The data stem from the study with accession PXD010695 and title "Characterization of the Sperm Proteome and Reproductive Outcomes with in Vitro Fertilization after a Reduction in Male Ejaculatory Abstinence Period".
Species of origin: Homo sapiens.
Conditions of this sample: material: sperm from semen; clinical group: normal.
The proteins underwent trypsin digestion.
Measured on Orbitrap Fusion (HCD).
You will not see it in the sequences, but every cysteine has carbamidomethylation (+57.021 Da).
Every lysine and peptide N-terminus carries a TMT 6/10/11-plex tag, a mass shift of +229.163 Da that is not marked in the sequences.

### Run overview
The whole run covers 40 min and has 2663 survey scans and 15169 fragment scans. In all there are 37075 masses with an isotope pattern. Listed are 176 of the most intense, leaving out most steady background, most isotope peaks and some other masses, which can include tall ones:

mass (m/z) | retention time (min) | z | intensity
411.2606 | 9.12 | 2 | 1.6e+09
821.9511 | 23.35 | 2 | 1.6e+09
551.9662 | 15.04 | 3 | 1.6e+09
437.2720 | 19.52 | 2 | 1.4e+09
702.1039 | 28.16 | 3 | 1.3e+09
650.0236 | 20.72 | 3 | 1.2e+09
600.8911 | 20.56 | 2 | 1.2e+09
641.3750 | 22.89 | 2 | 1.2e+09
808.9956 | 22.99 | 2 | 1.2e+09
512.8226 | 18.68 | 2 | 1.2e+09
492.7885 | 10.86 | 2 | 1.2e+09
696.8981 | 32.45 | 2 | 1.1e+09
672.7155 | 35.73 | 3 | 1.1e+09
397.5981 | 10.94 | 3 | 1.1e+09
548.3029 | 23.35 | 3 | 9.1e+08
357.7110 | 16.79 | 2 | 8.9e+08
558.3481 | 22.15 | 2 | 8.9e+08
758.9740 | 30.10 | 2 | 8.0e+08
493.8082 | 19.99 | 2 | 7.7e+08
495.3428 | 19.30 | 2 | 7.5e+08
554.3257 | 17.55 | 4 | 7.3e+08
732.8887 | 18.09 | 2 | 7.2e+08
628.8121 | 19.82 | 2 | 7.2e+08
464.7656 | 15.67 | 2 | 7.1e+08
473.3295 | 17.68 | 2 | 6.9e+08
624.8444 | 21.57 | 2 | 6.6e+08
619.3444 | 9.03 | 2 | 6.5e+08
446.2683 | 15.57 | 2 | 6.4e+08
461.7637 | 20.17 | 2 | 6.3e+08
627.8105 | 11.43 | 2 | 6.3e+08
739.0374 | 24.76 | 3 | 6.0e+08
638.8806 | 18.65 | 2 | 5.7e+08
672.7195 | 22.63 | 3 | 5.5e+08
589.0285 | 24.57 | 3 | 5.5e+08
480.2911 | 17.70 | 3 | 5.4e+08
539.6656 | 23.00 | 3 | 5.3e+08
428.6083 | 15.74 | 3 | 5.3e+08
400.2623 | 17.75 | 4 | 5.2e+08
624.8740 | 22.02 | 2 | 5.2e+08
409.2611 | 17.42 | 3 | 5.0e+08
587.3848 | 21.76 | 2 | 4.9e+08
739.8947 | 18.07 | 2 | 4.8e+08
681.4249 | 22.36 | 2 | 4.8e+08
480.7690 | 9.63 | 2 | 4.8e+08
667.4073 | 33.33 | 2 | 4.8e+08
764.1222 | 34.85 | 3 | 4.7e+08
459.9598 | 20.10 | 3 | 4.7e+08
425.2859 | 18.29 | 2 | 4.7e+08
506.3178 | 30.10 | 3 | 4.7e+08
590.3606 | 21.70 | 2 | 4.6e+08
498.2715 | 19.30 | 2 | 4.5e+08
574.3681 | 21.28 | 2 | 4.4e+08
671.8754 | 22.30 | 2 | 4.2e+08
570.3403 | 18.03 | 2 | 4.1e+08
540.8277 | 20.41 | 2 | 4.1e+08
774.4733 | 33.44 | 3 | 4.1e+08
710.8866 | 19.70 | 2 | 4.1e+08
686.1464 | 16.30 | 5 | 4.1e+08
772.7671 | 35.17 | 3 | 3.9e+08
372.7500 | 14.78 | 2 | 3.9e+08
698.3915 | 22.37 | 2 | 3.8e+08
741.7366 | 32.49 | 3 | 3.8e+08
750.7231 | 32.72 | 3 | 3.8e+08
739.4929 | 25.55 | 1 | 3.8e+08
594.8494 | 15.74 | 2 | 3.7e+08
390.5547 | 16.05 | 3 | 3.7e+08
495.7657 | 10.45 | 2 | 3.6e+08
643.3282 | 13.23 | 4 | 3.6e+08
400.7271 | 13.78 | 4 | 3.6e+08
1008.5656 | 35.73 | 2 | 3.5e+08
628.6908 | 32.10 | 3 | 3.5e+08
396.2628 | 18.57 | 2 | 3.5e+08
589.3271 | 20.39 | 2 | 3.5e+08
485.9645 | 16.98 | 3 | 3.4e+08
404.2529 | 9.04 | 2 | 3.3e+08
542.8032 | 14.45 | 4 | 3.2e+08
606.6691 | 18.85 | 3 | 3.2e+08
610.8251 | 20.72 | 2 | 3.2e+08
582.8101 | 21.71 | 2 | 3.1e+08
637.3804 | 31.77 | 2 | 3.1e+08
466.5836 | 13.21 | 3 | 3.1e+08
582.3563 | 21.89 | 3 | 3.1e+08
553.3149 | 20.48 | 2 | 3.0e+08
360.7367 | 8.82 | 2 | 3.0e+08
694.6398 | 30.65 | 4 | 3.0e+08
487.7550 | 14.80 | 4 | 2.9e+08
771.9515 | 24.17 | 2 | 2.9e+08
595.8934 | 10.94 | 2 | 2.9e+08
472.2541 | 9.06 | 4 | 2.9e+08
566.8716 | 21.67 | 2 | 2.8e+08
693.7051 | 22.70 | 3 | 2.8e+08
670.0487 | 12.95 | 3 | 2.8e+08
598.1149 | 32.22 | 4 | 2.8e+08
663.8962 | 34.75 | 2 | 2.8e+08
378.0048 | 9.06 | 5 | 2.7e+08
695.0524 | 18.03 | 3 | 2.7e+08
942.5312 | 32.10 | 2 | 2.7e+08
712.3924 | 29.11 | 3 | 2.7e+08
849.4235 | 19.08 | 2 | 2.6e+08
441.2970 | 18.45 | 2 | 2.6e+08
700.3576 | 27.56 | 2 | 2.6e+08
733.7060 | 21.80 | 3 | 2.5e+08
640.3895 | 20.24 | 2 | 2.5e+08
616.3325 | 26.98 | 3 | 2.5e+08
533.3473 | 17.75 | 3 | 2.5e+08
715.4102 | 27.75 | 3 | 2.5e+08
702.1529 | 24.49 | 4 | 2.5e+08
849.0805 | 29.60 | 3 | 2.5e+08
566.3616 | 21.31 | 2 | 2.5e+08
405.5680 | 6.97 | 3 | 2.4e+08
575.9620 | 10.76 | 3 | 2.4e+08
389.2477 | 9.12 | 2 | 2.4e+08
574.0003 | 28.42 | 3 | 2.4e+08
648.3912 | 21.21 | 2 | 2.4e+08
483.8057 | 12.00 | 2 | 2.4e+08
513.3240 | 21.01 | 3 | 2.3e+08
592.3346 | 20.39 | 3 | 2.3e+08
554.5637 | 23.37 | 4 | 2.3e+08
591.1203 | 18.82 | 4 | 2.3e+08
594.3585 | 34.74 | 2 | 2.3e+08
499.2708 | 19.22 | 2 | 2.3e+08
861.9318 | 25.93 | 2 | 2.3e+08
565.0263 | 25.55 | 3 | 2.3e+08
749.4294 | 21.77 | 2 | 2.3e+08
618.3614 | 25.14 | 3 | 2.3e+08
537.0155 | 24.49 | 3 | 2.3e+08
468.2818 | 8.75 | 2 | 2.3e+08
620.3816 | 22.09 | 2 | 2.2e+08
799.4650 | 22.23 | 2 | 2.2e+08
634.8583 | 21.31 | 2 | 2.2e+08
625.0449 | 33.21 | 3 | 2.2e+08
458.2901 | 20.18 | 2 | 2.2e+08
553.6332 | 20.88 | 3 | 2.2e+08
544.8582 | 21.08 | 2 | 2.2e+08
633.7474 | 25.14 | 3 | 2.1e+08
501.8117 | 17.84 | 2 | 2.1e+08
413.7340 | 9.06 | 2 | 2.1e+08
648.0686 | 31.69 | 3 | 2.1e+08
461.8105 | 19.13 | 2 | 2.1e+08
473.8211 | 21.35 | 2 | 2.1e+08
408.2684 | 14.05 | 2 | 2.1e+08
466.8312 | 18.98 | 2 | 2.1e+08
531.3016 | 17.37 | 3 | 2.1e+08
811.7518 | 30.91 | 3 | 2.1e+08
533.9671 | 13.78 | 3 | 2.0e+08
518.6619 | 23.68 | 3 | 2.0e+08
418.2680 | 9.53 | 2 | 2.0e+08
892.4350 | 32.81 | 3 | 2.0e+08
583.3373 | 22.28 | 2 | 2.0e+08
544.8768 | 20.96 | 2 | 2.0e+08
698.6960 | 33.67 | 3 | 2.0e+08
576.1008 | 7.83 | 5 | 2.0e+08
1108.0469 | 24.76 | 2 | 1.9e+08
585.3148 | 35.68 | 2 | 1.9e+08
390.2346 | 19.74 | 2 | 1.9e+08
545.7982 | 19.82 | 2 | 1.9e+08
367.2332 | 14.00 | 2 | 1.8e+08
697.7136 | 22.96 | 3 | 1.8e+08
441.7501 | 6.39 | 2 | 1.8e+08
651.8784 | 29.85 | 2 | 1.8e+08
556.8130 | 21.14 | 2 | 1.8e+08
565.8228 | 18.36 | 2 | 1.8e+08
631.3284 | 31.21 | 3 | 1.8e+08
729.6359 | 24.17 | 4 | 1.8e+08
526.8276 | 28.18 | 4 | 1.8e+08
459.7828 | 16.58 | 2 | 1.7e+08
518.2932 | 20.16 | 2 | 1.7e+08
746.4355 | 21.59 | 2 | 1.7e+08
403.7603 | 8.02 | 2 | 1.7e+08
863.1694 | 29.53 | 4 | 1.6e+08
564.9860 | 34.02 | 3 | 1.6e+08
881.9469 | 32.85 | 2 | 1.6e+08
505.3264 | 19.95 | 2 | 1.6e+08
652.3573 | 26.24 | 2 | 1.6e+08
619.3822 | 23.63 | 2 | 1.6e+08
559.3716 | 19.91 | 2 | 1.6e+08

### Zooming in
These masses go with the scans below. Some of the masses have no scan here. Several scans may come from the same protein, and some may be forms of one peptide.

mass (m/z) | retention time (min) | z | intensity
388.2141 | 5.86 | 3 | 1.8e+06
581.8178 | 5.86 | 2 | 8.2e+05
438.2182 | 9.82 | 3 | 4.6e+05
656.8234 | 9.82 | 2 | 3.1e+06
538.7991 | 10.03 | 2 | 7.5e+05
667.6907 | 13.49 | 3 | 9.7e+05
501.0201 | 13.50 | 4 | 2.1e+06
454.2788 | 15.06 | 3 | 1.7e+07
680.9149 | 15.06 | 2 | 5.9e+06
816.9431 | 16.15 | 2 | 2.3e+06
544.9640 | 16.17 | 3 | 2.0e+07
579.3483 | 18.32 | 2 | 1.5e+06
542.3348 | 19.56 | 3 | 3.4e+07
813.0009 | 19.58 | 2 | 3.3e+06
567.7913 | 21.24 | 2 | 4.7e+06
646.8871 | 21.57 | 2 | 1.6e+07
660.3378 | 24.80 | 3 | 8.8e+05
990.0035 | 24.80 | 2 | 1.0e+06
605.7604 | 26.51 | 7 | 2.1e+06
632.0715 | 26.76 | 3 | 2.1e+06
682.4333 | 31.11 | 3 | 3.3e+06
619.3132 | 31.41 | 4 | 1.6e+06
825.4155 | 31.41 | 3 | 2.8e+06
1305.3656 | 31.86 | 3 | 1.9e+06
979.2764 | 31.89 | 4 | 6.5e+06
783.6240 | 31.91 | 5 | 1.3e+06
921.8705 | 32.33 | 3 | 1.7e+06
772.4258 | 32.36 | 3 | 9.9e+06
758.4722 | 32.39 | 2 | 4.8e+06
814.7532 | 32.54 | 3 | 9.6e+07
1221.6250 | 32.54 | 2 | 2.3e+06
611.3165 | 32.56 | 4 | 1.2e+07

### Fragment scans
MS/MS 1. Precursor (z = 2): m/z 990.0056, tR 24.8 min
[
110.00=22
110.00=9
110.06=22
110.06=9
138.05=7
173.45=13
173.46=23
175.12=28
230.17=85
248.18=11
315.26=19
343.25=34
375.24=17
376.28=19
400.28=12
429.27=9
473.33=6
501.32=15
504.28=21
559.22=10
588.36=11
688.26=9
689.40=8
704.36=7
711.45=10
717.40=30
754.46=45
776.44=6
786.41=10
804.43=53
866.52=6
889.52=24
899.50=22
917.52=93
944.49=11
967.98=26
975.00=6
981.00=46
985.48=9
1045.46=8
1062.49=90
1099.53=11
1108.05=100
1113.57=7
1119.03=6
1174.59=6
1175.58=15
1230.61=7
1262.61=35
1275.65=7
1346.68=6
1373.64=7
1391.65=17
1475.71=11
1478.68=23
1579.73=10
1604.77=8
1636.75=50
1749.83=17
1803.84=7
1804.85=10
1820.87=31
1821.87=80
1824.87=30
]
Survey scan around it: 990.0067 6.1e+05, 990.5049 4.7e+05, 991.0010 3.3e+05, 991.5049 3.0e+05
Possible peptides: {"LGTSESLPCTAEELSR": "99%"}
From: Serine/threonine-protein kinase D2 (PRKD2, Q9BZL6)
Labelled peaks:
917.52  b7
1062.49  y9
230.17  whole tag
804.43  b6
1636.75  y15
981.00  p-H2O^2
1262.61  y11
343.25  b1
717.40  b5
175.12  y1
889.52  a7
1478.68  y13
899.50  b7-H2O
504.28  y4
315.26  a1
375.24  y3
1391.65  y12
1175.58  y10
501.32  b3
400.28  b2
588.36  b4
786.41  b6-H2O
1579.73  y14
559.22  int. PCTAE
688.26  int. PCTAEE
1045.46  y9-NH3
1604.77  b13
689.40  a5
1275.65  b10
1373.64  y12-H2O
704.36  y6
473.33  a3
1346.68  b11
776.44  a6

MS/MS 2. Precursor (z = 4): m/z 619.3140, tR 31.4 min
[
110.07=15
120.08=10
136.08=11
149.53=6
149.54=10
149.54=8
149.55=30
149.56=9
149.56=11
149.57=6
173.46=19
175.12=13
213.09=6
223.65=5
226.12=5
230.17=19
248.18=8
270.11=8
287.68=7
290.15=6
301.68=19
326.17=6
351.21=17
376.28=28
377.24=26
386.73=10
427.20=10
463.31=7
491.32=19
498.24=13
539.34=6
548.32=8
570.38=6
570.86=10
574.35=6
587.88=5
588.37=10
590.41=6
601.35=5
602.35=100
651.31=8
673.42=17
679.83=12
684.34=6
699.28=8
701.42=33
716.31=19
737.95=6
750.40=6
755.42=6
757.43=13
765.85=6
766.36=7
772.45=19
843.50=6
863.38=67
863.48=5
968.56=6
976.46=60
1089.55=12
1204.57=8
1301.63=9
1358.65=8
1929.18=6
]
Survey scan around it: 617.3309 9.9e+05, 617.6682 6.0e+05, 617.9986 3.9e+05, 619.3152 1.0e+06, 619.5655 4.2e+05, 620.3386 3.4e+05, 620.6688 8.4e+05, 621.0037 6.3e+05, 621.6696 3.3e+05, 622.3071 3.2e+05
Possible peptides: {"FPQVAATGDGPDIIFW(+31.99)AHDR": "90%"}
From: Maltose/maltodextrin-binding periplasmic protein (malE, P0AEX9, Escherichia coli)
Labelled peaks:
602.35  b3
863.38  y6
976.46  y7
701.42  b4
377.24  b1
716.31  y5
230.17  whole tag
772.45  b5
673.42  a4
110.07  imm H
498.24  y4
175.12  y1
1089.55  y8
679.83  y11^2
120.08  imm F
427.20  y3
1301.63  y10
651.31  y10^2
699.28  y5-NH3
1358.65  y11
270.11  int. DGP
1204.57  y9
766.36  y13^2 13C
765.85  y13^2
574.35  a3
326.17  int. PDI
213.09  int. PD
755.42  b5-NH3
290.15  y2
226.12  int. PQ

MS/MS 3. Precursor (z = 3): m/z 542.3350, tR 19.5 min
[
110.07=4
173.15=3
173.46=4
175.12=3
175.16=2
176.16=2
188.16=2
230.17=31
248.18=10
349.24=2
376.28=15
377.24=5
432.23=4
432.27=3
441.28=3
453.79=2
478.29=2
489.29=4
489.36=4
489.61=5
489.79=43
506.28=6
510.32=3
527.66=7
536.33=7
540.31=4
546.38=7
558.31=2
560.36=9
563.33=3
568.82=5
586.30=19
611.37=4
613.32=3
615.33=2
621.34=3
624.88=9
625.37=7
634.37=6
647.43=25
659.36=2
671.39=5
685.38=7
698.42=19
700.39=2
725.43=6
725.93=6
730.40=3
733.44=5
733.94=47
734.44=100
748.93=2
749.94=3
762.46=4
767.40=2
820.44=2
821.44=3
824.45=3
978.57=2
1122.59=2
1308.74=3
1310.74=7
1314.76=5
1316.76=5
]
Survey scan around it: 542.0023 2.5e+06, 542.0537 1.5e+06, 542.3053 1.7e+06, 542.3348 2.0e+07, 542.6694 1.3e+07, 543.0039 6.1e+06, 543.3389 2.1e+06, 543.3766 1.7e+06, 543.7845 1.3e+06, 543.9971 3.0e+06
Possible peptides: {"FEKDTGIK": "99%"}
From: Maltose/maltodextrin-binding periplasmic protein (malE, P0AEX9, Escherichia coli)
Labelled peaks:
489.79  b4^2
230.17  whole tag
647.43  y4
376.28  y1
624.88  y7^2
560.36  y6^2
546.38  y3
536.33  p-H2O^3
506.28  b2
568.82  b6^2
377.24  b1
540.31  b5^2
762.46  y5
489.36  y2
432.27  b3^2
978.57  b4
349.24  a1
478.29  a2

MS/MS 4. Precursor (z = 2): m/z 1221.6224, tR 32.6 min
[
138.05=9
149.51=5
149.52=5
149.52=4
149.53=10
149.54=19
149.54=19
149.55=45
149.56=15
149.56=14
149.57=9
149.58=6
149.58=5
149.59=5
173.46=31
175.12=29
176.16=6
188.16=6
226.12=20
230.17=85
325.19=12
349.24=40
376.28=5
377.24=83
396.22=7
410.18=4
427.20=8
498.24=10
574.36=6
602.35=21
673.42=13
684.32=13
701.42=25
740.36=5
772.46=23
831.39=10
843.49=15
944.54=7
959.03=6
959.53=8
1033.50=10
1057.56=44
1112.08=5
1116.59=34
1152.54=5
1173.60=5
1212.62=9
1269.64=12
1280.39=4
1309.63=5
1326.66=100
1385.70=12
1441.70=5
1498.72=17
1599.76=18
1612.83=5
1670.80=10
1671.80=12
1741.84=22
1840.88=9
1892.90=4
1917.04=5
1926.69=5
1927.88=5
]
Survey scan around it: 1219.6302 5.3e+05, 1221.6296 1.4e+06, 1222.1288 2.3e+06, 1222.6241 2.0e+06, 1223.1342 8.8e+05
Relative to scan 2, the neutral mass is about 32.00 Da lighter. Shared peaks include scan 2's b1, b3, b4, b5, y1, y3 and y4. Shifted by that mass: scan 2's y5 to 684.32, y6 to 831.39, y8 to 1057.56, y10 to 1269.64, y11 to 1326.66.
Possible peptides: {"FPQVAATGDGPDIIFWAHDR": "99%"}
From: Maltose/maltodextrin-binding periplasmic protein (malE, P0AEX9, Escherichia coli)
Labelled peaks:
1326.66  y11
230.17  whole tag
377.24  b1
1057.56  y8
349.24  a1
1116.59  b9
175.12  y1
701.42  b4
772.46  b5
1741.84  y16
602.35  b3
226.12  int. PQ
1599.76  y14
1498.72  y13
843.49  b6
673.42  a4
684.32  y5
1269.64  y10
325.19  int. PQV
1385.70  b12
1671.80  y15 13C
1670.80  y15
831.39  y6
498.24  y4
1033.50  y19^2
1212.62  p-H2O^2
1840.88  y17
427.20  y3
944.54  b7
396.22  int. PQVA
574.36  a3
1309.63  y11-NH3
1173.60  b10
1441.70  y12
410.18  y3-NH3

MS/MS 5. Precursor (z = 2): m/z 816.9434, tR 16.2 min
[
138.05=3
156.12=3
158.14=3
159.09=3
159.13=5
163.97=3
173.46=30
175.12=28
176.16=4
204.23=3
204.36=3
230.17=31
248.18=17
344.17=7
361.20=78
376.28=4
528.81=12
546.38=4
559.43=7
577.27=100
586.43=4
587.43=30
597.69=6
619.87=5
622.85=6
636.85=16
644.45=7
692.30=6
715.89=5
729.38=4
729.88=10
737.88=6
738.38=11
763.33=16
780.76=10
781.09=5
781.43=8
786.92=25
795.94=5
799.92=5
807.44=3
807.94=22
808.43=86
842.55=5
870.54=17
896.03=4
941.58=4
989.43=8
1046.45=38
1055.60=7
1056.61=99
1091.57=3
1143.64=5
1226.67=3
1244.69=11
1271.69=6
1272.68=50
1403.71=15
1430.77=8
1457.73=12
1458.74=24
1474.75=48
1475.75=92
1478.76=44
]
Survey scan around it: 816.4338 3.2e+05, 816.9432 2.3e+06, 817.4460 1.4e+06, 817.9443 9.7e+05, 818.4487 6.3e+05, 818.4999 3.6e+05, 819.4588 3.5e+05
Possible peptides: {"KGPEADSEWR": "99%"}
From: Eukaryotic translation initiation factor 3 subunit A (EIF3A, Q14152)
Labelled peaks:
577.27  y4
1056.61  b6
808.43  p-NH3^2
361.20  y2
1272.68  b8
1046.45  y9
230.17  whole tag
587.43  b1
175.12  y1
807.94  p-H2O^2
870.54  b4
763.33  y6
636.85  b8^2
528.81  b6^2
1244.69  a8
729.88  b9^2
989.43  y8
559.43  a1
344.17  y2-NH3
644.45  b2
692.30  y5
842.55  a4
1143.64  b7
941.58  b5
159.09  imm W

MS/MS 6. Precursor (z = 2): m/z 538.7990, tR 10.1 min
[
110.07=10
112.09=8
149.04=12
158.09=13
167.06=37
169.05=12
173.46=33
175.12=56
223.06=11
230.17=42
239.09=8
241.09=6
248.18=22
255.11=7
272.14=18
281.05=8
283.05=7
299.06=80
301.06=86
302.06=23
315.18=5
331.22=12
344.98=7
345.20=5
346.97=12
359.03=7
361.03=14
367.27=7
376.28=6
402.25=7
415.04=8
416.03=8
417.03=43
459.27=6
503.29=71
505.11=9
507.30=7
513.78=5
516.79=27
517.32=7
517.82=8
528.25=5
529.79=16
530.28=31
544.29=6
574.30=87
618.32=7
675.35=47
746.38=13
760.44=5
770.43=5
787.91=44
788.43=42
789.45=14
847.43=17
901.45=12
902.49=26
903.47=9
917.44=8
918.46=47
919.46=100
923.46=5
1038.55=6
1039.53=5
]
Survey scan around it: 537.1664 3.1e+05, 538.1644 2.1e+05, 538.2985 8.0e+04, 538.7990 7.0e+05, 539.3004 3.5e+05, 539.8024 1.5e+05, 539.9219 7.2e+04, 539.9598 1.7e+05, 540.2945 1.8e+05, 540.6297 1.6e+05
Possible peptides: {"TQDTINR": "99%"}
From: DDRGK domain-containing protein 1 (DDRGK1, Q96HY6)
Labelled peaks:
574.30  b3
503.29  y4
175.12  y1
675.35  b4
230.17  whole tag
788.43  b5
530.28  p-NH3^2
902.49  b6
272.14  y2-NH3
529.79  p-H2O^2
158.09  y1-NH3
746.38  y6
331.22  b1
112.09  imm R-NH3
618.32  y5
402.25  y3
459.27  b2
760.44  a5
770.43  b5-H2O

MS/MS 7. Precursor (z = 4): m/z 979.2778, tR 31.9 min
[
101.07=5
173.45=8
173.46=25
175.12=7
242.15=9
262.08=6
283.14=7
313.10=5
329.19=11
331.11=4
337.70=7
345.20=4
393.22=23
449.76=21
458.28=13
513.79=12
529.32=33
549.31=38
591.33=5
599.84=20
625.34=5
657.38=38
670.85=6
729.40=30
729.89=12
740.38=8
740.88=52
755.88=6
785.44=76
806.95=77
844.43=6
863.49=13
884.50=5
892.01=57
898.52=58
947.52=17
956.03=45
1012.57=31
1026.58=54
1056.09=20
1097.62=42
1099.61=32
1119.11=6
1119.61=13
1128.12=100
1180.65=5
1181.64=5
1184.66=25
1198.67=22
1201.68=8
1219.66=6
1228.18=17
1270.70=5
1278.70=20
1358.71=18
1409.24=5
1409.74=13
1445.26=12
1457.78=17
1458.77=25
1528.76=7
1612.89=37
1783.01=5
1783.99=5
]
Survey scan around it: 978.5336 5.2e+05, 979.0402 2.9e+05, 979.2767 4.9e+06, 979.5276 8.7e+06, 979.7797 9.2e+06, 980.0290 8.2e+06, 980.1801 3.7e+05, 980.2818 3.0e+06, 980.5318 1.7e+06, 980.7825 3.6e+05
Possible peptides: {"DIAQQLQATCTSLGSSIQGLPTNVKDQVQQAR": "99%"}
From: Perilipin-3 (PLIN3, O60664)
Labelled peaks:
1128.12  y19^2
806.95  y12^2
785.44  b5
898.52  b6
892.01  y14^2
1026.58  b7
956.03  y15^2
1097.62  b8
657.38  b4
1612.89  y12
529.32  b3
1099.61  y18^2
1012.57  y16^2
729.40  y6
1184.66  y20^2
1198.67  b9
1056.09  y17^2
1278.70  y22^2
1228.18  y21^2
947.52  y15-NH3^2
863.49  y13^2
458.28  b2
1119.61  y19-NH3^2
1409.74  y24^2 13C
242.15  int. QL
1201.68  y8
175.12  y1
1528.76  b12-H2O
1119.11  y19-H2O^2
1219.66  y21-NH3^2
262.08  int. TC
844.43  y7
1180.65  b9-H2O
1409.24  y24^2
1783.01  y14
884.50  int. PTNVKD
1181.64  b9-NH3
101.07  imm Q
345.20  b1

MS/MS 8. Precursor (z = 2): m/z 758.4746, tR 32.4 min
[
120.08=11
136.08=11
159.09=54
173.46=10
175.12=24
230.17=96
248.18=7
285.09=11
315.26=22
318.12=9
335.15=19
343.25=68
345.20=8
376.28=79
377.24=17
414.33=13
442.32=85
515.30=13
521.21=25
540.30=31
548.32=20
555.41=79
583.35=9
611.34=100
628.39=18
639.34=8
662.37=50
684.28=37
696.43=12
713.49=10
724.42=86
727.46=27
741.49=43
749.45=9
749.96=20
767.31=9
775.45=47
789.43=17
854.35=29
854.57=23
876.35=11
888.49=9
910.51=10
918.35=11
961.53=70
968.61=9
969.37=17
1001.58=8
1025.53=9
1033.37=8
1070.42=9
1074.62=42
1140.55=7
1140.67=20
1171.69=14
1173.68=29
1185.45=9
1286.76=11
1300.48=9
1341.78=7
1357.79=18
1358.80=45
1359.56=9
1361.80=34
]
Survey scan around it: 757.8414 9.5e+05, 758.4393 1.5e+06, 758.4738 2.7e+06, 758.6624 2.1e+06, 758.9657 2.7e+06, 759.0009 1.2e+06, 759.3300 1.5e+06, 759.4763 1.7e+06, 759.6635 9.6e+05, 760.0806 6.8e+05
Possible peptides: {"LVIWINGDK": "90%"}
From: Maltose/maltodextrin-binding periplasmic protein (malE, P0AEX9, Escherichia coli)
Labelled peaks:
230.17  whole tag
442.32  b2
555.41  b3
376.28  y1
961.53  y6
343.25  b1
159.09  imm W
662.37  y4
775.45  y5
741.49  b4
1074.62  y7
1173.68  y8
854.57  b5
315.26  a1
548.32  y3
749.96  p-NH3^2
414.33  a2
713.49  a4
968.61  b6
Apparently also in the isolation window: DGLIVPIFQER, 2+, precursor 758.44. Ions: y1 175.12, b3 515.30, b4 628.39, b5 727.46, y6 789.43, y7 888.49, y8 1001.58, y10 1171.69

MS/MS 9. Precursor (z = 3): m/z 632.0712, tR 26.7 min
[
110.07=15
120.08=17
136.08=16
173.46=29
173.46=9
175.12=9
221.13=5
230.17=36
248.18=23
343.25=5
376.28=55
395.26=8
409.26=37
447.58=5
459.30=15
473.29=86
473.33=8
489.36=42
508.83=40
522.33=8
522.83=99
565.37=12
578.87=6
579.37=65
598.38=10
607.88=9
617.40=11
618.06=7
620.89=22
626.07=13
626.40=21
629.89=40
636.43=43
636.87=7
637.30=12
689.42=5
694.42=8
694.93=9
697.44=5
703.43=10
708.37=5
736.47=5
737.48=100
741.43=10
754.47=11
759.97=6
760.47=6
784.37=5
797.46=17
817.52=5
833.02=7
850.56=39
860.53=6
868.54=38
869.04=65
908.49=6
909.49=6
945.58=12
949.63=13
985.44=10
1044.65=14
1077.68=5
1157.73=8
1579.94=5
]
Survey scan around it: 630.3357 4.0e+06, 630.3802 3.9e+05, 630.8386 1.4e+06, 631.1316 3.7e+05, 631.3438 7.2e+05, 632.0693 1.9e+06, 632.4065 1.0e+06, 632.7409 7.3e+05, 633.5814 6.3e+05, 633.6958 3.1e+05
Possible peptides: {"KTEQVITFLK": "99%"}
From: Serine/threonine-protein phosphatase 6 regulatory subunit 2 (PPP6R2, O75170)
Labelled peaks:
737.48  y4
522.83  b5^2
473.29  b4^2
579.37  b6^2
376.28  y1
636.43  y3
489.36  y2
629.89  b7^2
850.56  y5
409.26  b3^2
230.17  whole tag
620.89  b7-H2O^2
626.40  p-NH3^3
120.08  imm F
1044.65  b5
626.07  p-H2O^3
949.63  y6
945.58  b4
703.43  b8^2
694.93  b8-H2O^2 13C
694.42  b8-H2O^2
1157.73  b6
760.47  b9^2 13C
759.97  b9^2
817.52  b3
1077.68  y7
Apparently also in the isolation window: YEDFSNLGTTHLLR, 3+, precursor 632.33. Ions: y1 175.12, b3 637.30, b4 784.37, y7 797.46, b6 985.44

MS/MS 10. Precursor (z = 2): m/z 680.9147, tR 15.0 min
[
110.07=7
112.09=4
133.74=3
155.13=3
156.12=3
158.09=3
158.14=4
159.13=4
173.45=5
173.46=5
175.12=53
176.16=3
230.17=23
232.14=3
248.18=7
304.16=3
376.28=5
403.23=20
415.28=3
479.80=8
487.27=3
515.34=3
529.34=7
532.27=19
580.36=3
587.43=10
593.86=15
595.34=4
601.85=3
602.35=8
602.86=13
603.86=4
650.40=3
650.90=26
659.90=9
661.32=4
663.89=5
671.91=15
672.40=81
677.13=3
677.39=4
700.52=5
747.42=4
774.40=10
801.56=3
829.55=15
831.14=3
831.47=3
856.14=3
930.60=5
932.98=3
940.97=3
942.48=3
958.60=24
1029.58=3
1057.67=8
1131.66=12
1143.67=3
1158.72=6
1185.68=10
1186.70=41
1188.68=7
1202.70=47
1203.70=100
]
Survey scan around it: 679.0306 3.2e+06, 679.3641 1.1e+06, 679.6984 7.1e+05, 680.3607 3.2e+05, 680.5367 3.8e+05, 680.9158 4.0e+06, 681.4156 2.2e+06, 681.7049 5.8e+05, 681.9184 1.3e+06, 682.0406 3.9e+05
Possible peptides: {"KLEEVER": "99%"}
From: Eukaryotic translation initiation factor 3 subunit A (EIF3A, Q14152) (or a close relative)
Labelled peaks:
672.40  p-NH3^2
175.12  y1
1186.70  b6
958.60  b4
230.17  whole tag
403.23  y3
532.27  y4
593.86  b6^2
829.55  b3
671.91  p-H2O^2
774.40  y6
587.43  b1
479.80  b4^2
1057.67  b5
529.34  b5^2
1158.72  a6
700.52  b2
930.60  a4
661.32  y5
112.09  imm R-NH3
304.16  y2
158.09  y1-NH3
801.56  a3

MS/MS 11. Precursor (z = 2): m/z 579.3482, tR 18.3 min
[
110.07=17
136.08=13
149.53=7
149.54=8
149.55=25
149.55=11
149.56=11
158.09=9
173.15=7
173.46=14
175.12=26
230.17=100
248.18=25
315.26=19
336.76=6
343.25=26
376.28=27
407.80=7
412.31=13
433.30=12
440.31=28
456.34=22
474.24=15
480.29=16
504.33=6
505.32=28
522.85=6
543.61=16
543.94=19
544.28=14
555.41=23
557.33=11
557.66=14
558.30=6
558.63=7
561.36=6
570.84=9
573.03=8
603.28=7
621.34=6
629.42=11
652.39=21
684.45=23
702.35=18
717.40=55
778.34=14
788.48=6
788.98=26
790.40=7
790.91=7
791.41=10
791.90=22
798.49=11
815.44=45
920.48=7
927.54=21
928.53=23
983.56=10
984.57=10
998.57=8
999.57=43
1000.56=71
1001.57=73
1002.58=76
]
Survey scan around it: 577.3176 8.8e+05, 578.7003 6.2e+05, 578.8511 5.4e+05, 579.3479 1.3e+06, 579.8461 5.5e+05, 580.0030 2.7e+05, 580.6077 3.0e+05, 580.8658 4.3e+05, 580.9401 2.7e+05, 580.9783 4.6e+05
Possible peptides: {"ILVENQGR": "99%"}
From: Beta-galactosidase-1-like protein 3 (GLB1L3, Q8NCI6)
Labelled peaks:
230.17  whole tag
815.44  y7
175.12  y1
343.25  b1
684.45  b4
555.41  b3
456.34  b2
315.26  a1
702.35  y6
474.24  y4
798.49  b5
984.57  b7 13C
983.56  b7
158.09  y1-NH3
603.28  y5

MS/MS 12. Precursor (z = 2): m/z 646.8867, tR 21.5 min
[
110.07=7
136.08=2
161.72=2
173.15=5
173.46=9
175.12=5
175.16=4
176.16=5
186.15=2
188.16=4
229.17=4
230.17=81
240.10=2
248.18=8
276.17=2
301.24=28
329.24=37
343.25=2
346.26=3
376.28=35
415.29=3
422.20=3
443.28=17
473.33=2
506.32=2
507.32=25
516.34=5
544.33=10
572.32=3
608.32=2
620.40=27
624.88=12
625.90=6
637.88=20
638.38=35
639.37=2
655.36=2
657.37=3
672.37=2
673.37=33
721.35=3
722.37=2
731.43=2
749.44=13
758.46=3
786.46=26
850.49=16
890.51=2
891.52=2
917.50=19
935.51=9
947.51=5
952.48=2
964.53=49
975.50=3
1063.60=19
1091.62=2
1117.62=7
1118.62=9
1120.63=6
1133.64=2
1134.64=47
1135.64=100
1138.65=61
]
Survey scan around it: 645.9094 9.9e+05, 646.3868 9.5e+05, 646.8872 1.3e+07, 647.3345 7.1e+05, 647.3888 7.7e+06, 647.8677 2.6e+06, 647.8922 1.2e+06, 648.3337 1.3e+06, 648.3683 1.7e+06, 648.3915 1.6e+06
Possible peptides: {"VNTELMK": "99%"}
From: Tripeptidyl-peptidase 1 (TPP1, O14773)
Labelled peaks:
230.17  whole tag
964.53  y6
329.24  b1
376.28  y1
638.38  p-NH3^2
673.37  b4
301.24  a1
620.40  y3
786.46  b5
507.32  y2
637.88  p-H2O^2
917.50  b6
443.28  b2
850.49  y5
749.44  y4
544.33  b3
947.51  y6-NH3
516.34  a3
758.46  a5
415.29  a2
731.43  y4-H2O
655.36  b4-H2O

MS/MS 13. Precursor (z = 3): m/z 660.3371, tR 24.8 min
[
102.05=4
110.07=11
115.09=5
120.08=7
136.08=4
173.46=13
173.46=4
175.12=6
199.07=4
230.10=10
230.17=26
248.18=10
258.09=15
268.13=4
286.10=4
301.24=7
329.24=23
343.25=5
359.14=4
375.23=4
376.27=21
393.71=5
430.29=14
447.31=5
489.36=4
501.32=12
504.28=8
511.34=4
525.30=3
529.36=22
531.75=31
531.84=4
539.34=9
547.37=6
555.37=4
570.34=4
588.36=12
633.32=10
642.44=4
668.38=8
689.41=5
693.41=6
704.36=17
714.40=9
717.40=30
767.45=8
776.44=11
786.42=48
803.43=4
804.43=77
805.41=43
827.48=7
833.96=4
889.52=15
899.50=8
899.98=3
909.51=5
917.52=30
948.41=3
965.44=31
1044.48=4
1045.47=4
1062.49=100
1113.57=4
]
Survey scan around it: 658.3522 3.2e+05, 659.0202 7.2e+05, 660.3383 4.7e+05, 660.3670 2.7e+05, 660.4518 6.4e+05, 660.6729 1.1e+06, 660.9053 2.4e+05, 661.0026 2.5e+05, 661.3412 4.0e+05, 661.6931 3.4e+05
The same neutral mass as scan 1, at another charge and at about the same time. Shared peaks include that scan's b5, b6, b7, y1, y3, y4, y6 and y9.
Possible peptides: {"LGTSESLPCTAEELSR": "99%"}
From: Serine/threonine-protein kinase D2 (PRKD2, Q9BZL6)
Labelled peaks:
1062.49  y9
804.43  b6
786.42  b6-H2O
805.41  y7
531.75  y9^2
965.44  y8
917.52  b7
717.40  b5
230.17  whole tag
704.36  y6
258.09  int. PC
889.52  a7
501.32  b3
588.36  b4
776.44  a6
230.10  int. PC-CO
633.32  y5
504.28  y4
899.50  b7-H2O
175.12  y1
343.25  b1
689.41  a5
570.34  b4-H2O
102.05  imm E
375.23  y3
1045.47  y9-NH3
359.14  int. PCT
1044.48  y9-H2O
948.41  y8-NH3

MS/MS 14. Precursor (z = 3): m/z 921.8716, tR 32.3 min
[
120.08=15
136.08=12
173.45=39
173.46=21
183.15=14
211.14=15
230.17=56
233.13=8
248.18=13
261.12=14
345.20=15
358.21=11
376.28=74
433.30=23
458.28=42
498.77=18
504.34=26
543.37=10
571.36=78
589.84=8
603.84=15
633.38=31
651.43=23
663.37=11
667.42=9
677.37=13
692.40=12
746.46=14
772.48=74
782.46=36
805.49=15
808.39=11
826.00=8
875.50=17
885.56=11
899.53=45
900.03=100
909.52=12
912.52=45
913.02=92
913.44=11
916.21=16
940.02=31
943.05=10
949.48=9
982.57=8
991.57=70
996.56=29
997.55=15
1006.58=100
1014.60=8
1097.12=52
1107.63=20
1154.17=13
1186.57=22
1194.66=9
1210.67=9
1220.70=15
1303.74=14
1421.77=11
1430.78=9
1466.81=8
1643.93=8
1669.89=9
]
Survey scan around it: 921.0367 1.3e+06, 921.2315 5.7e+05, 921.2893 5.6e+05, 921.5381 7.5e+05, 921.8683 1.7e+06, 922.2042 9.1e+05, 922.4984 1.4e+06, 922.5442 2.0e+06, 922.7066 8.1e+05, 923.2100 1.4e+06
Possible peptides: {"DLLPNPPKTWEEIPALDK": "99%"}
From: Maltose/maltodextrin-binding periplasmic protein (malE, P0AEX9, Escherichia coli)
Labelled peaks:
571.36  b3
376.28  y1
772.48  y5
991.57  y13^2
230.17  whole tag
1097.12  y15^2
458.28  b2
782.46  b5
940.02  b12^2
996.56  b13^2
875.50  b11^2
345.20  b1
885.56  y6
943.05  y12^2
543.37  a3
1430.78  y10
667.42  b8^2
1194.66  b17^2
982.57  y13-H2O^2
1014.60  y7

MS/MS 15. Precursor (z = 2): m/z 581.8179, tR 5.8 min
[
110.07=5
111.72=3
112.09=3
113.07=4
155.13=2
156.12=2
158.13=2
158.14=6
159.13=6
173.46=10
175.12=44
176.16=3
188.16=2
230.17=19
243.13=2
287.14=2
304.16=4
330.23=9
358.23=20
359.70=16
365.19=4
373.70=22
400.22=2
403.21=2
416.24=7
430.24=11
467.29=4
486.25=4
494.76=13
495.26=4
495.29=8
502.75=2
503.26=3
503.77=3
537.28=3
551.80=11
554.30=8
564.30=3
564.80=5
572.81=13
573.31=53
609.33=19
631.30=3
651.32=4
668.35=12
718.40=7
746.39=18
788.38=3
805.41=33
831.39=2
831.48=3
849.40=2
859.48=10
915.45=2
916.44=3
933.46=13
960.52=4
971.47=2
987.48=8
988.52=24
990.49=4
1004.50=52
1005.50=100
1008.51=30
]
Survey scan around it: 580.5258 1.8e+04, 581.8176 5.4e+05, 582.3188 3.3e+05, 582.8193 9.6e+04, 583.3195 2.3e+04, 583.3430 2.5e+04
Possible peptides: {"QHNHLER": "99%"}
From: Oxysterol-binding protein 1 (OSBP, P22059)
Labelled peaks:
573.31  p-NH3^2
175.12  y1
805.41  y6
988.52  b6
373.70  b4^2
358.23  b1
230.17  whole tag
609.33  b3
746.39  b4
494.76  b6^2
572.81  p-H2O^2
668.35  y5
430.24  b5^2
859.48  b5
330.23  a1
554.30  y4
495.29  b2
718.40  a4
110.07  imm H
365.19  b4-NH3^2
467.29  a2
304.16  y2
651.32  y5-NH3
960.52  a6
486.25  b6-NH3^2
537.28  y4-NH3
831.48  a5
112.09  imm R-NH3
788.38  y6-NH3
243.13  int. LE
403.21  y6^2
400.22  y3-NH3
287.14  y2-NH3

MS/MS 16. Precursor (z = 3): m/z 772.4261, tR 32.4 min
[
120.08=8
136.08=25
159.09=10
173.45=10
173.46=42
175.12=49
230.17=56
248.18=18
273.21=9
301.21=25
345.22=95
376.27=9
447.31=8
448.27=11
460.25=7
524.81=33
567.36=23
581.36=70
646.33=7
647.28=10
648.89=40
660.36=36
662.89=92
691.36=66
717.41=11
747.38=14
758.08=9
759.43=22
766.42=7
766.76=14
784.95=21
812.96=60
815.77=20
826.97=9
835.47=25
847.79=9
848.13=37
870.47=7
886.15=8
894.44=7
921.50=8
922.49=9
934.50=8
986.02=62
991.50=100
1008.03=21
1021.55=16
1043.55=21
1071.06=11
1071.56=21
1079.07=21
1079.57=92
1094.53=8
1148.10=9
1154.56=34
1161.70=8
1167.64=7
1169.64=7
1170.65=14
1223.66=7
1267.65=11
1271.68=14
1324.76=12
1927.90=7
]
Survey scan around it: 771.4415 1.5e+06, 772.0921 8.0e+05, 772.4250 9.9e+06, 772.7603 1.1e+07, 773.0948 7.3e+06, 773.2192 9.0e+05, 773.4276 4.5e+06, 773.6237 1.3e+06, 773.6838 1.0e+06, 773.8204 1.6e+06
Possible peptides: {"AFQDKLYPFTWDAVR": "99%"}
From: Maltose/maltodextrin-binding periplasmic protein (malE, P0AEX9, Escherichia coli)
Labelled peaks:
991.50  y8
345.22  y3
662.89  b7^2
581.36  b6^2
691.36  b4
986.02  b12^2
812.96  y11^2
230.17  whole tag
175.12  y1
1154.56  y9
524.81  b5^2
136.08  imm Y
301.21  b1
835.47  b10^2
1008.03  y14^2
784.95  b9^2
1021.55  b13^2
766.76  p-NH3^3
747.38  y6
1324.76  b7
1267.65  y10
448.27  b2
159.09  imm W
647.28  int. PFTWD
273.21  a1
120.08  imm F
934.50  y13^2
1161.70  b6
870.47  y12^2
766.42  p-H2O^3
646.33  y5
460.25  y4
894.44  y7

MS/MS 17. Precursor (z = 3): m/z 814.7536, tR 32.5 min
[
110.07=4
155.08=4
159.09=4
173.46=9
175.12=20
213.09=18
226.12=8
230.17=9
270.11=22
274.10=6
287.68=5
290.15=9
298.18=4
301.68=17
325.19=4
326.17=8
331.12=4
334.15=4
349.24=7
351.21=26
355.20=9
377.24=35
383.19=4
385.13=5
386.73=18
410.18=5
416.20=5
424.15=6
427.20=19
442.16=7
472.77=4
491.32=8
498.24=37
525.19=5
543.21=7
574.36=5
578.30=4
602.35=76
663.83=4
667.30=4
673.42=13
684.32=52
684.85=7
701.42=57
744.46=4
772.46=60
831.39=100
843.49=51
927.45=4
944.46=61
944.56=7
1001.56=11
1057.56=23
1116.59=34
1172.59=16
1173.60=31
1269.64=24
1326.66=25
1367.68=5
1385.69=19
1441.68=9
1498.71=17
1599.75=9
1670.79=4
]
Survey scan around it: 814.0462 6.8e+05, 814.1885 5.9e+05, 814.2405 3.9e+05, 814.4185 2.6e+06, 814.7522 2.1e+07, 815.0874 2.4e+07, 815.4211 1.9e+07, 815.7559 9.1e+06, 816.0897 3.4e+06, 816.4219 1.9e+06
Same neutral mass as scan 4, in a different charge state and at about the same time. Shared peaks include scan 4's y6, y8, y10, y11, y12, y13, y14 and y15.
Possible peptides: {"FPQVAATGDGPDIIFWAHDR": "99%"}
From: Maltose/maltodextrin-binding periplasmic protein (malE, P0AEX9, Escherichia coli)
Labelled peaks:
831.39  y6
602.35  b3
772.46  b5
701.42  b4
684.32  y5
843.49  b6
498.24  y4
377.24  b1
1116.59  b9
1173.60  b10
1326.66  y11
1269.64  y10
1057.56  y8
270.11  int. DGP
175.12  y1
427.20  y3
1385.69  b12
213.09  int. PD
1498.71  y13
1172.59  y9
673.42  a4
1001.56  b8
230.17  whole tag
1599.75  y14
1441.68  y12
290.15  y2
226.12  int. PQ
326.17  int. PDI
349.24  a1
274.10  int. TGD
574.36  a3
1367.68  b12-H2O
410.18  y3-NH3
385.13  int. DGPD
416.20  y6^2
1670.79  y15
927.45  y7-NH3
325.19  int. PQV
383.19  int. GPDI
744.46  a5
159.09  imm W
667.30  y5-NH3
110.07  imm H
155.08  int. GP
663.83  y11^2
331.12  int. TGDG
334.15  y5-NH3^2

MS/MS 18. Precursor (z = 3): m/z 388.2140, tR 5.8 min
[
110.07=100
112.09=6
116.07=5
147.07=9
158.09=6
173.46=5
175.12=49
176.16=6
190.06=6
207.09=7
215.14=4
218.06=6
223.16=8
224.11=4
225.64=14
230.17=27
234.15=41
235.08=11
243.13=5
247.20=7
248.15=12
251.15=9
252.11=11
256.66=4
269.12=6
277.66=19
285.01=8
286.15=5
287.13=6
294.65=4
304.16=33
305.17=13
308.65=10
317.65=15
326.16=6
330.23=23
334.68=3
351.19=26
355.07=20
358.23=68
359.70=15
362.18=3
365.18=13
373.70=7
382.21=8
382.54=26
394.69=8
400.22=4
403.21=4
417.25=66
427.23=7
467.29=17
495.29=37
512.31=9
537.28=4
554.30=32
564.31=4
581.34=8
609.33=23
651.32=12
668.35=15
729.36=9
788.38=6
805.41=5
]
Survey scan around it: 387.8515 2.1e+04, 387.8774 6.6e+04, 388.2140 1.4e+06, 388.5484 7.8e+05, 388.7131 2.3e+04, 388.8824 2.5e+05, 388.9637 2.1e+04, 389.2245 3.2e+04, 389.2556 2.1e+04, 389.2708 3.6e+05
The same neutral mass as scan 15, in a different charge state and at about the same time. Recurring here: scan 15's b3, b4^2, y1, y2, y4, y5, y6 and y6^2.
Possible peptides: {"QHNHLER": "99%"}
From: Oxysterol-binding protein 1 (OSBP, P22059)
Labelled peaks:
110.07  imm H
358.23  b1
417.25  y3
175.12  y1
495.29  b2
304.16  y2
554.30  y4
230.17  whole tag
382.54  p-NH3^3
330.23  a1
609.33  b3
277.66  y4^2
467.29  a2
668.35  y5
305.17  b3^2
365.18  b4-NH3^2
651.32  y5-NH3
248.15  b2^2
252.11  int. HN
251.15  int. HL
729.36  b4-NH3
223.16  int. HL-CO
581.34  a3
394.69  y6-NH3^2
382.21  p-H2O^3
373.70  b4^2
326.16  y5-NH3^2
287.13  y2-NH3
788.38  y6-NH3
158.09  y1-NH3
112.09  imm R-NH3
243.13  int. LE
805.41  y6
286.15  y2-H2O
403.21  y6^2
400.22  y3-NH3
537.28  y4-NH3
215.14  int. LE-CO
224.11  int. HN-CO
334.68  y5^2

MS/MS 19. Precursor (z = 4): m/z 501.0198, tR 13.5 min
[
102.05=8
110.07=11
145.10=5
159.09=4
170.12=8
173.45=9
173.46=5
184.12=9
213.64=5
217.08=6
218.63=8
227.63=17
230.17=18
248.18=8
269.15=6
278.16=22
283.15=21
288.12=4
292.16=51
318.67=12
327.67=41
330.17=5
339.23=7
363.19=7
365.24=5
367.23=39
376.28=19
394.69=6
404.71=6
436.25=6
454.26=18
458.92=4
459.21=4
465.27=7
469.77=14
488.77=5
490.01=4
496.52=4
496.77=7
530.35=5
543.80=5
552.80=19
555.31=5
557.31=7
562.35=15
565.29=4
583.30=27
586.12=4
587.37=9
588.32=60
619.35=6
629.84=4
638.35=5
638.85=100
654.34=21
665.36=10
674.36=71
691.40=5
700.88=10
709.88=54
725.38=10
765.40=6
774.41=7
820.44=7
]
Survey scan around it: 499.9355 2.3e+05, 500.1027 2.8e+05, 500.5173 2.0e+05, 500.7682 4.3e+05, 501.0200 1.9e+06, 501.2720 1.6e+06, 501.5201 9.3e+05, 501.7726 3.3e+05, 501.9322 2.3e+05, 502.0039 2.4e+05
Possible peptides: {"HSEAATAQREEWK": "99%"}
From: Heterogeneous nuclear ribonucleoprotein D0 (HNRNPD, Q14103)
Labelled peaks:
638.85  y8^2
674.36  y9^2
588.32  y7^2
709.88  y10^2
292.16  b3^2
327.67  b4^2
367.23  b1
583.30  b3
654.34  b4
283.15  b3-H2O^2
552.80  y6^2
376.28  y1
454.26  b2
230.17  whole tag
227.63  b2^2
562.35  y2
318.67  b4-H2O^2
110.07  imm H
665.36  y9-H2O^2
700.88  y10-H2O^2
725.38  b5
184.12  b1^2
218.63  b2-H2O^2
102.05  imm E
774.41  y11^2
363.19  b5^2
820.44  y4
339.23  a1
496.77  p-NH3^4
404.71  b6-H2O^2
217.08  int. SE
436.25  b2-H2O
765.40  y11-H2O^2
488.77  y5^2
691.40  y3
543.80  y6-H2O^2
555.31  a3
288.12  int. SEA
496.52  p-H2O^4
565.29  b3-H2O
159.09  imm W
629.84  y8-H2O^2

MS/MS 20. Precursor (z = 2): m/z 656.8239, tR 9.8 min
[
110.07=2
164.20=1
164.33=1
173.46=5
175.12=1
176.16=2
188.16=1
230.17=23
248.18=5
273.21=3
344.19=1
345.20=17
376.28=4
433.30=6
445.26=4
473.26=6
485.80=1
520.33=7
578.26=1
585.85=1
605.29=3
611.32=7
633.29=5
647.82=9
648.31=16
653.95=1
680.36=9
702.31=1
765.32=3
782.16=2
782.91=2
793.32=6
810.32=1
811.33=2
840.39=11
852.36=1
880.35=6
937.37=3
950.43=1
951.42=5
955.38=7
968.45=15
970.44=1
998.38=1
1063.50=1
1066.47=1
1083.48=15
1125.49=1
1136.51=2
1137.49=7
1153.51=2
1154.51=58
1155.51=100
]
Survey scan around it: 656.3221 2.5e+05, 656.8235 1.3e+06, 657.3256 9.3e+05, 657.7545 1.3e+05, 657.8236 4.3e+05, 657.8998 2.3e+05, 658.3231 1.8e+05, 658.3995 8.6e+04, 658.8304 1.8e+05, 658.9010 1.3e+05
Possible peptides: {"DQCCSGK": "99%"}
From: Oxysterol-binding protein 1 (OSBP, P22059)
Labelled peaks:
230.17  whole tag
345.20  b1
648.31  p-NH3^2
968.45  y6
840.39  y5
647.82  p-H2O^2
680.36  y4
520.33  y3
473.26  b2
880.35  b5
433.30  y2
793.32  b4
951.42  y6-NH3
633.29  b3
376.28  y1
445.26  a2
937.37  b6
765.32  a4
605.29  a3
950.43  y6-H2O
852.36  a5

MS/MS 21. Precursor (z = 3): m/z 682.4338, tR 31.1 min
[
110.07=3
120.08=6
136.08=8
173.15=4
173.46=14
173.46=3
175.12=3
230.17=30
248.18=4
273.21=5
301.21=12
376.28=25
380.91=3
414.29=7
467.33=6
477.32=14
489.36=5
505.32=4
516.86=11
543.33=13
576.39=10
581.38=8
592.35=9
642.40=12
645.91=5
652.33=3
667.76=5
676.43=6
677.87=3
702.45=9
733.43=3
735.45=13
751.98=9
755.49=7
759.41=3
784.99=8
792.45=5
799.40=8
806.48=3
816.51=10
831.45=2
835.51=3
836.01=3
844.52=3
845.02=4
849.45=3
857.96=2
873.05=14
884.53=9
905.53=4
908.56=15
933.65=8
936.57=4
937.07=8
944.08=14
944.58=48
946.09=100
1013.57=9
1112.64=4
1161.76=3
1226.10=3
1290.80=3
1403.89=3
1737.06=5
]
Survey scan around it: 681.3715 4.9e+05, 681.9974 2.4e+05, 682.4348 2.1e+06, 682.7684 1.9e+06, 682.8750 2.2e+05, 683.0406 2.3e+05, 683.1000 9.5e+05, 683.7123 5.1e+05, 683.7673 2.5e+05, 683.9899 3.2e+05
Possible peptides: {"ALEVLEEVKVTK": "99%"}
From: T-complex protein 1 subunit zeta-2 (CCT6B, Q92526)
Labelled peaks:
230.17  whole tag
376.28  y1
477.32  y2
873.05  y11^2
543.33  b3
735.45  b9^2
301.21  b1
642.40  b4
516.86  y5^2
816.51  y10^2
576.39  y3
751.98  y9^2
884.53  b6
702.45  y8^2
1013.57  b7
784.99  b10^2
581.38  y6^2
933.65  y4
755.49  b5
414.29  b2
676.43  p-H2O^3
467.33  y4^2
273.21  a1
645.91  y7^2
1112.64  b8
1403.89  y8
836.01  b11^2 13C
1290.80  y7
1161.76  y6
835.51  b11^2

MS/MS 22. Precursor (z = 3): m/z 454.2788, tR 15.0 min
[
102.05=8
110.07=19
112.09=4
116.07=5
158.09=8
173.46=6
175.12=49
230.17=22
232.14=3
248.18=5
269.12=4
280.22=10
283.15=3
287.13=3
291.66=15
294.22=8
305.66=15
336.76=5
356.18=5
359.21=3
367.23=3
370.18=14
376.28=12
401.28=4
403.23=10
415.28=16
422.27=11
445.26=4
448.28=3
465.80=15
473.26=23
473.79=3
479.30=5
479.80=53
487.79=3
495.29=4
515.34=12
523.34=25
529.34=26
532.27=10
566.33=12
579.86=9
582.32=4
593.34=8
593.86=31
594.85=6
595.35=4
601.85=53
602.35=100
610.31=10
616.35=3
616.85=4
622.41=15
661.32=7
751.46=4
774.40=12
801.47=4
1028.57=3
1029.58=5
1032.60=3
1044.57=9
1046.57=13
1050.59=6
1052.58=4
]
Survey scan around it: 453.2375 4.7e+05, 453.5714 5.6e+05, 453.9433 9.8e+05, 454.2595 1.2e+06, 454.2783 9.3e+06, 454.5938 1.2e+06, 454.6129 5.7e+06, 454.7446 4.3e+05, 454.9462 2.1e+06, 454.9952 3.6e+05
The same neutral mass as scan 10, in a different charge state and at about the same time. The peaks in common include scan 10's b4^2, b5^2, b6^2, y1, y3, y4, y5 and y6.
Possible peptides: {"KLEEVER": "99%"}
From: Eukaryotic translation initiation factor 3 subunit A (EIF3A, Q14152) (or a close relative)
Labelled peaks:
479.80  b4^2
175.12  y1
593.86  b6^2
529.34  b5^2
230.17  whole tag
415.28  b3^2
774.40  y6
532.27  y4
403.23  y3
102.05  imm E
158.09  y1-NH3
294.22  b1^2
661.32  y5
112.09  imm R-NH3
287.13  y2-NH3
448.28  p-H2O^3

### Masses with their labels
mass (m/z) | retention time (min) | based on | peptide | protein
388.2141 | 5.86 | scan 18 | QHNHLER | OSBP
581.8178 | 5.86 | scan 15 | QHNHLER | OSBP
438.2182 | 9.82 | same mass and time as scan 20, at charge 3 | DQCCSGK | OSBP
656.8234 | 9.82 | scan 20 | DQCCSGK | OSBP
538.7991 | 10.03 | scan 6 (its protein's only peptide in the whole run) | TQDTINR | DDRGK1 (rests on one peptide)
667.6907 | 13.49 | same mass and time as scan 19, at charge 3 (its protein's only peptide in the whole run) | HSEAATAQREEWK | HNRNPD (rests on one peptide)
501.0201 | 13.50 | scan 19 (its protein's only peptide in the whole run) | HSEAATAQREEWK | HNRNPD (rests on one peptide)
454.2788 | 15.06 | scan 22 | KLEEVER | EIF3A (or a close relative)
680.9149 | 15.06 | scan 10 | KLEEVER | EIF3A (or a close relative)
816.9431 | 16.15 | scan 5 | KGPEADSEWR | EIF3A
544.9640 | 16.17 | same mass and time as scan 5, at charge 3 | KGPEADSEWR | EIF3A
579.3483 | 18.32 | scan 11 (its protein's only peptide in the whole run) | ILVENQGR | GLB1L3 (rests on one peptide)
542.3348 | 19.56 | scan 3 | FEKDTGIK | malE
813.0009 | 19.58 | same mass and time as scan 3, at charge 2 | FEKDTGIK | malE
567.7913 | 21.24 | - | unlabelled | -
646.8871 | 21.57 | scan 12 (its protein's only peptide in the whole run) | VNTELMK | TPP1 (rests on one peptide)
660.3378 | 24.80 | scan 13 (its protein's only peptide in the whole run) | LGTSESLPCTAEELSR | PRKD2 (rests on one peptide)
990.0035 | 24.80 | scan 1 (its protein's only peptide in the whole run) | LGTSESLPCTAEELSR | PRKD2 (rests on one peptide)
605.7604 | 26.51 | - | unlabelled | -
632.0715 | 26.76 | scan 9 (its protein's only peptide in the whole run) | KTEQVITFLK | PPP6R2 (rests on one peptide)
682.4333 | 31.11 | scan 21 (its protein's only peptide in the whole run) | ALEVLEEVKVTK | CCT6B (rests on one peptide)
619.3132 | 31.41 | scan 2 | FPQVAATGDGPDIIFW(+31.99)AHDR | malE
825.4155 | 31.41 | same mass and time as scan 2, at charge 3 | FPQVAATGDGPDIIFW(+31.99)AHDR | malE
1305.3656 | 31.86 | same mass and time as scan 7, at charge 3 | DIAQQLQATCTSLGSSIQGLPTNVKDQVQQAR | PLIN3
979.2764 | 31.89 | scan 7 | DIAQQLQATCTSLGSSIQGLPTNVKDQVQQAR | PLIN3
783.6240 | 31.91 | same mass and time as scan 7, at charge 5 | DIAQQLQATCTSLGSSIQGLPTNVKDQVQQAR | PLIN3
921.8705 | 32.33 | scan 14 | DLLPNPPKTWEEIPALDK | malE
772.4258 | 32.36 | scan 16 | AFQDKLYPFTWDAVR | malE
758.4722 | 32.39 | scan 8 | LVIWINGDK | malE
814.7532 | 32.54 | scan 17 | FPQVAATGDGPDIIFWAHDR | malE
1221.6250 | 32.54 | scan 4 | FPQVAATGDGPDIIFWAHDR | malE
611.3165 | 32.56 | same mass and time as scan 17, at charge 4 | FPQVAATGDGPDIIFWAHDR | malE

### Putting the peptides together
- Scans 2, 3, 4, 8, 14, 16 and 17: 5 peptides of Maltose/maltodextrin-binding periplasmic protein (malE, P0AEX9, Escherichia coli). These scans cover residues 33-41, 53-60, 73-92, 110-124 and 146-163 of its 396 residues.
- Scans 5, 10 and 22: 2 peptides of Eukaryotic translation initiation factor 3 subunit A (EIF3A, Q14152). These scans cover residues 850-856 and 901-910 of its 1382 residues. 1 of the peptides could also come from a close relative.
- Scans 15, 18 and 20: 2 peptides of Oxysterol-binding protein 1 (OSBP, P22059). These scans cover residues 314-320 and 341-347 of its 807 residues.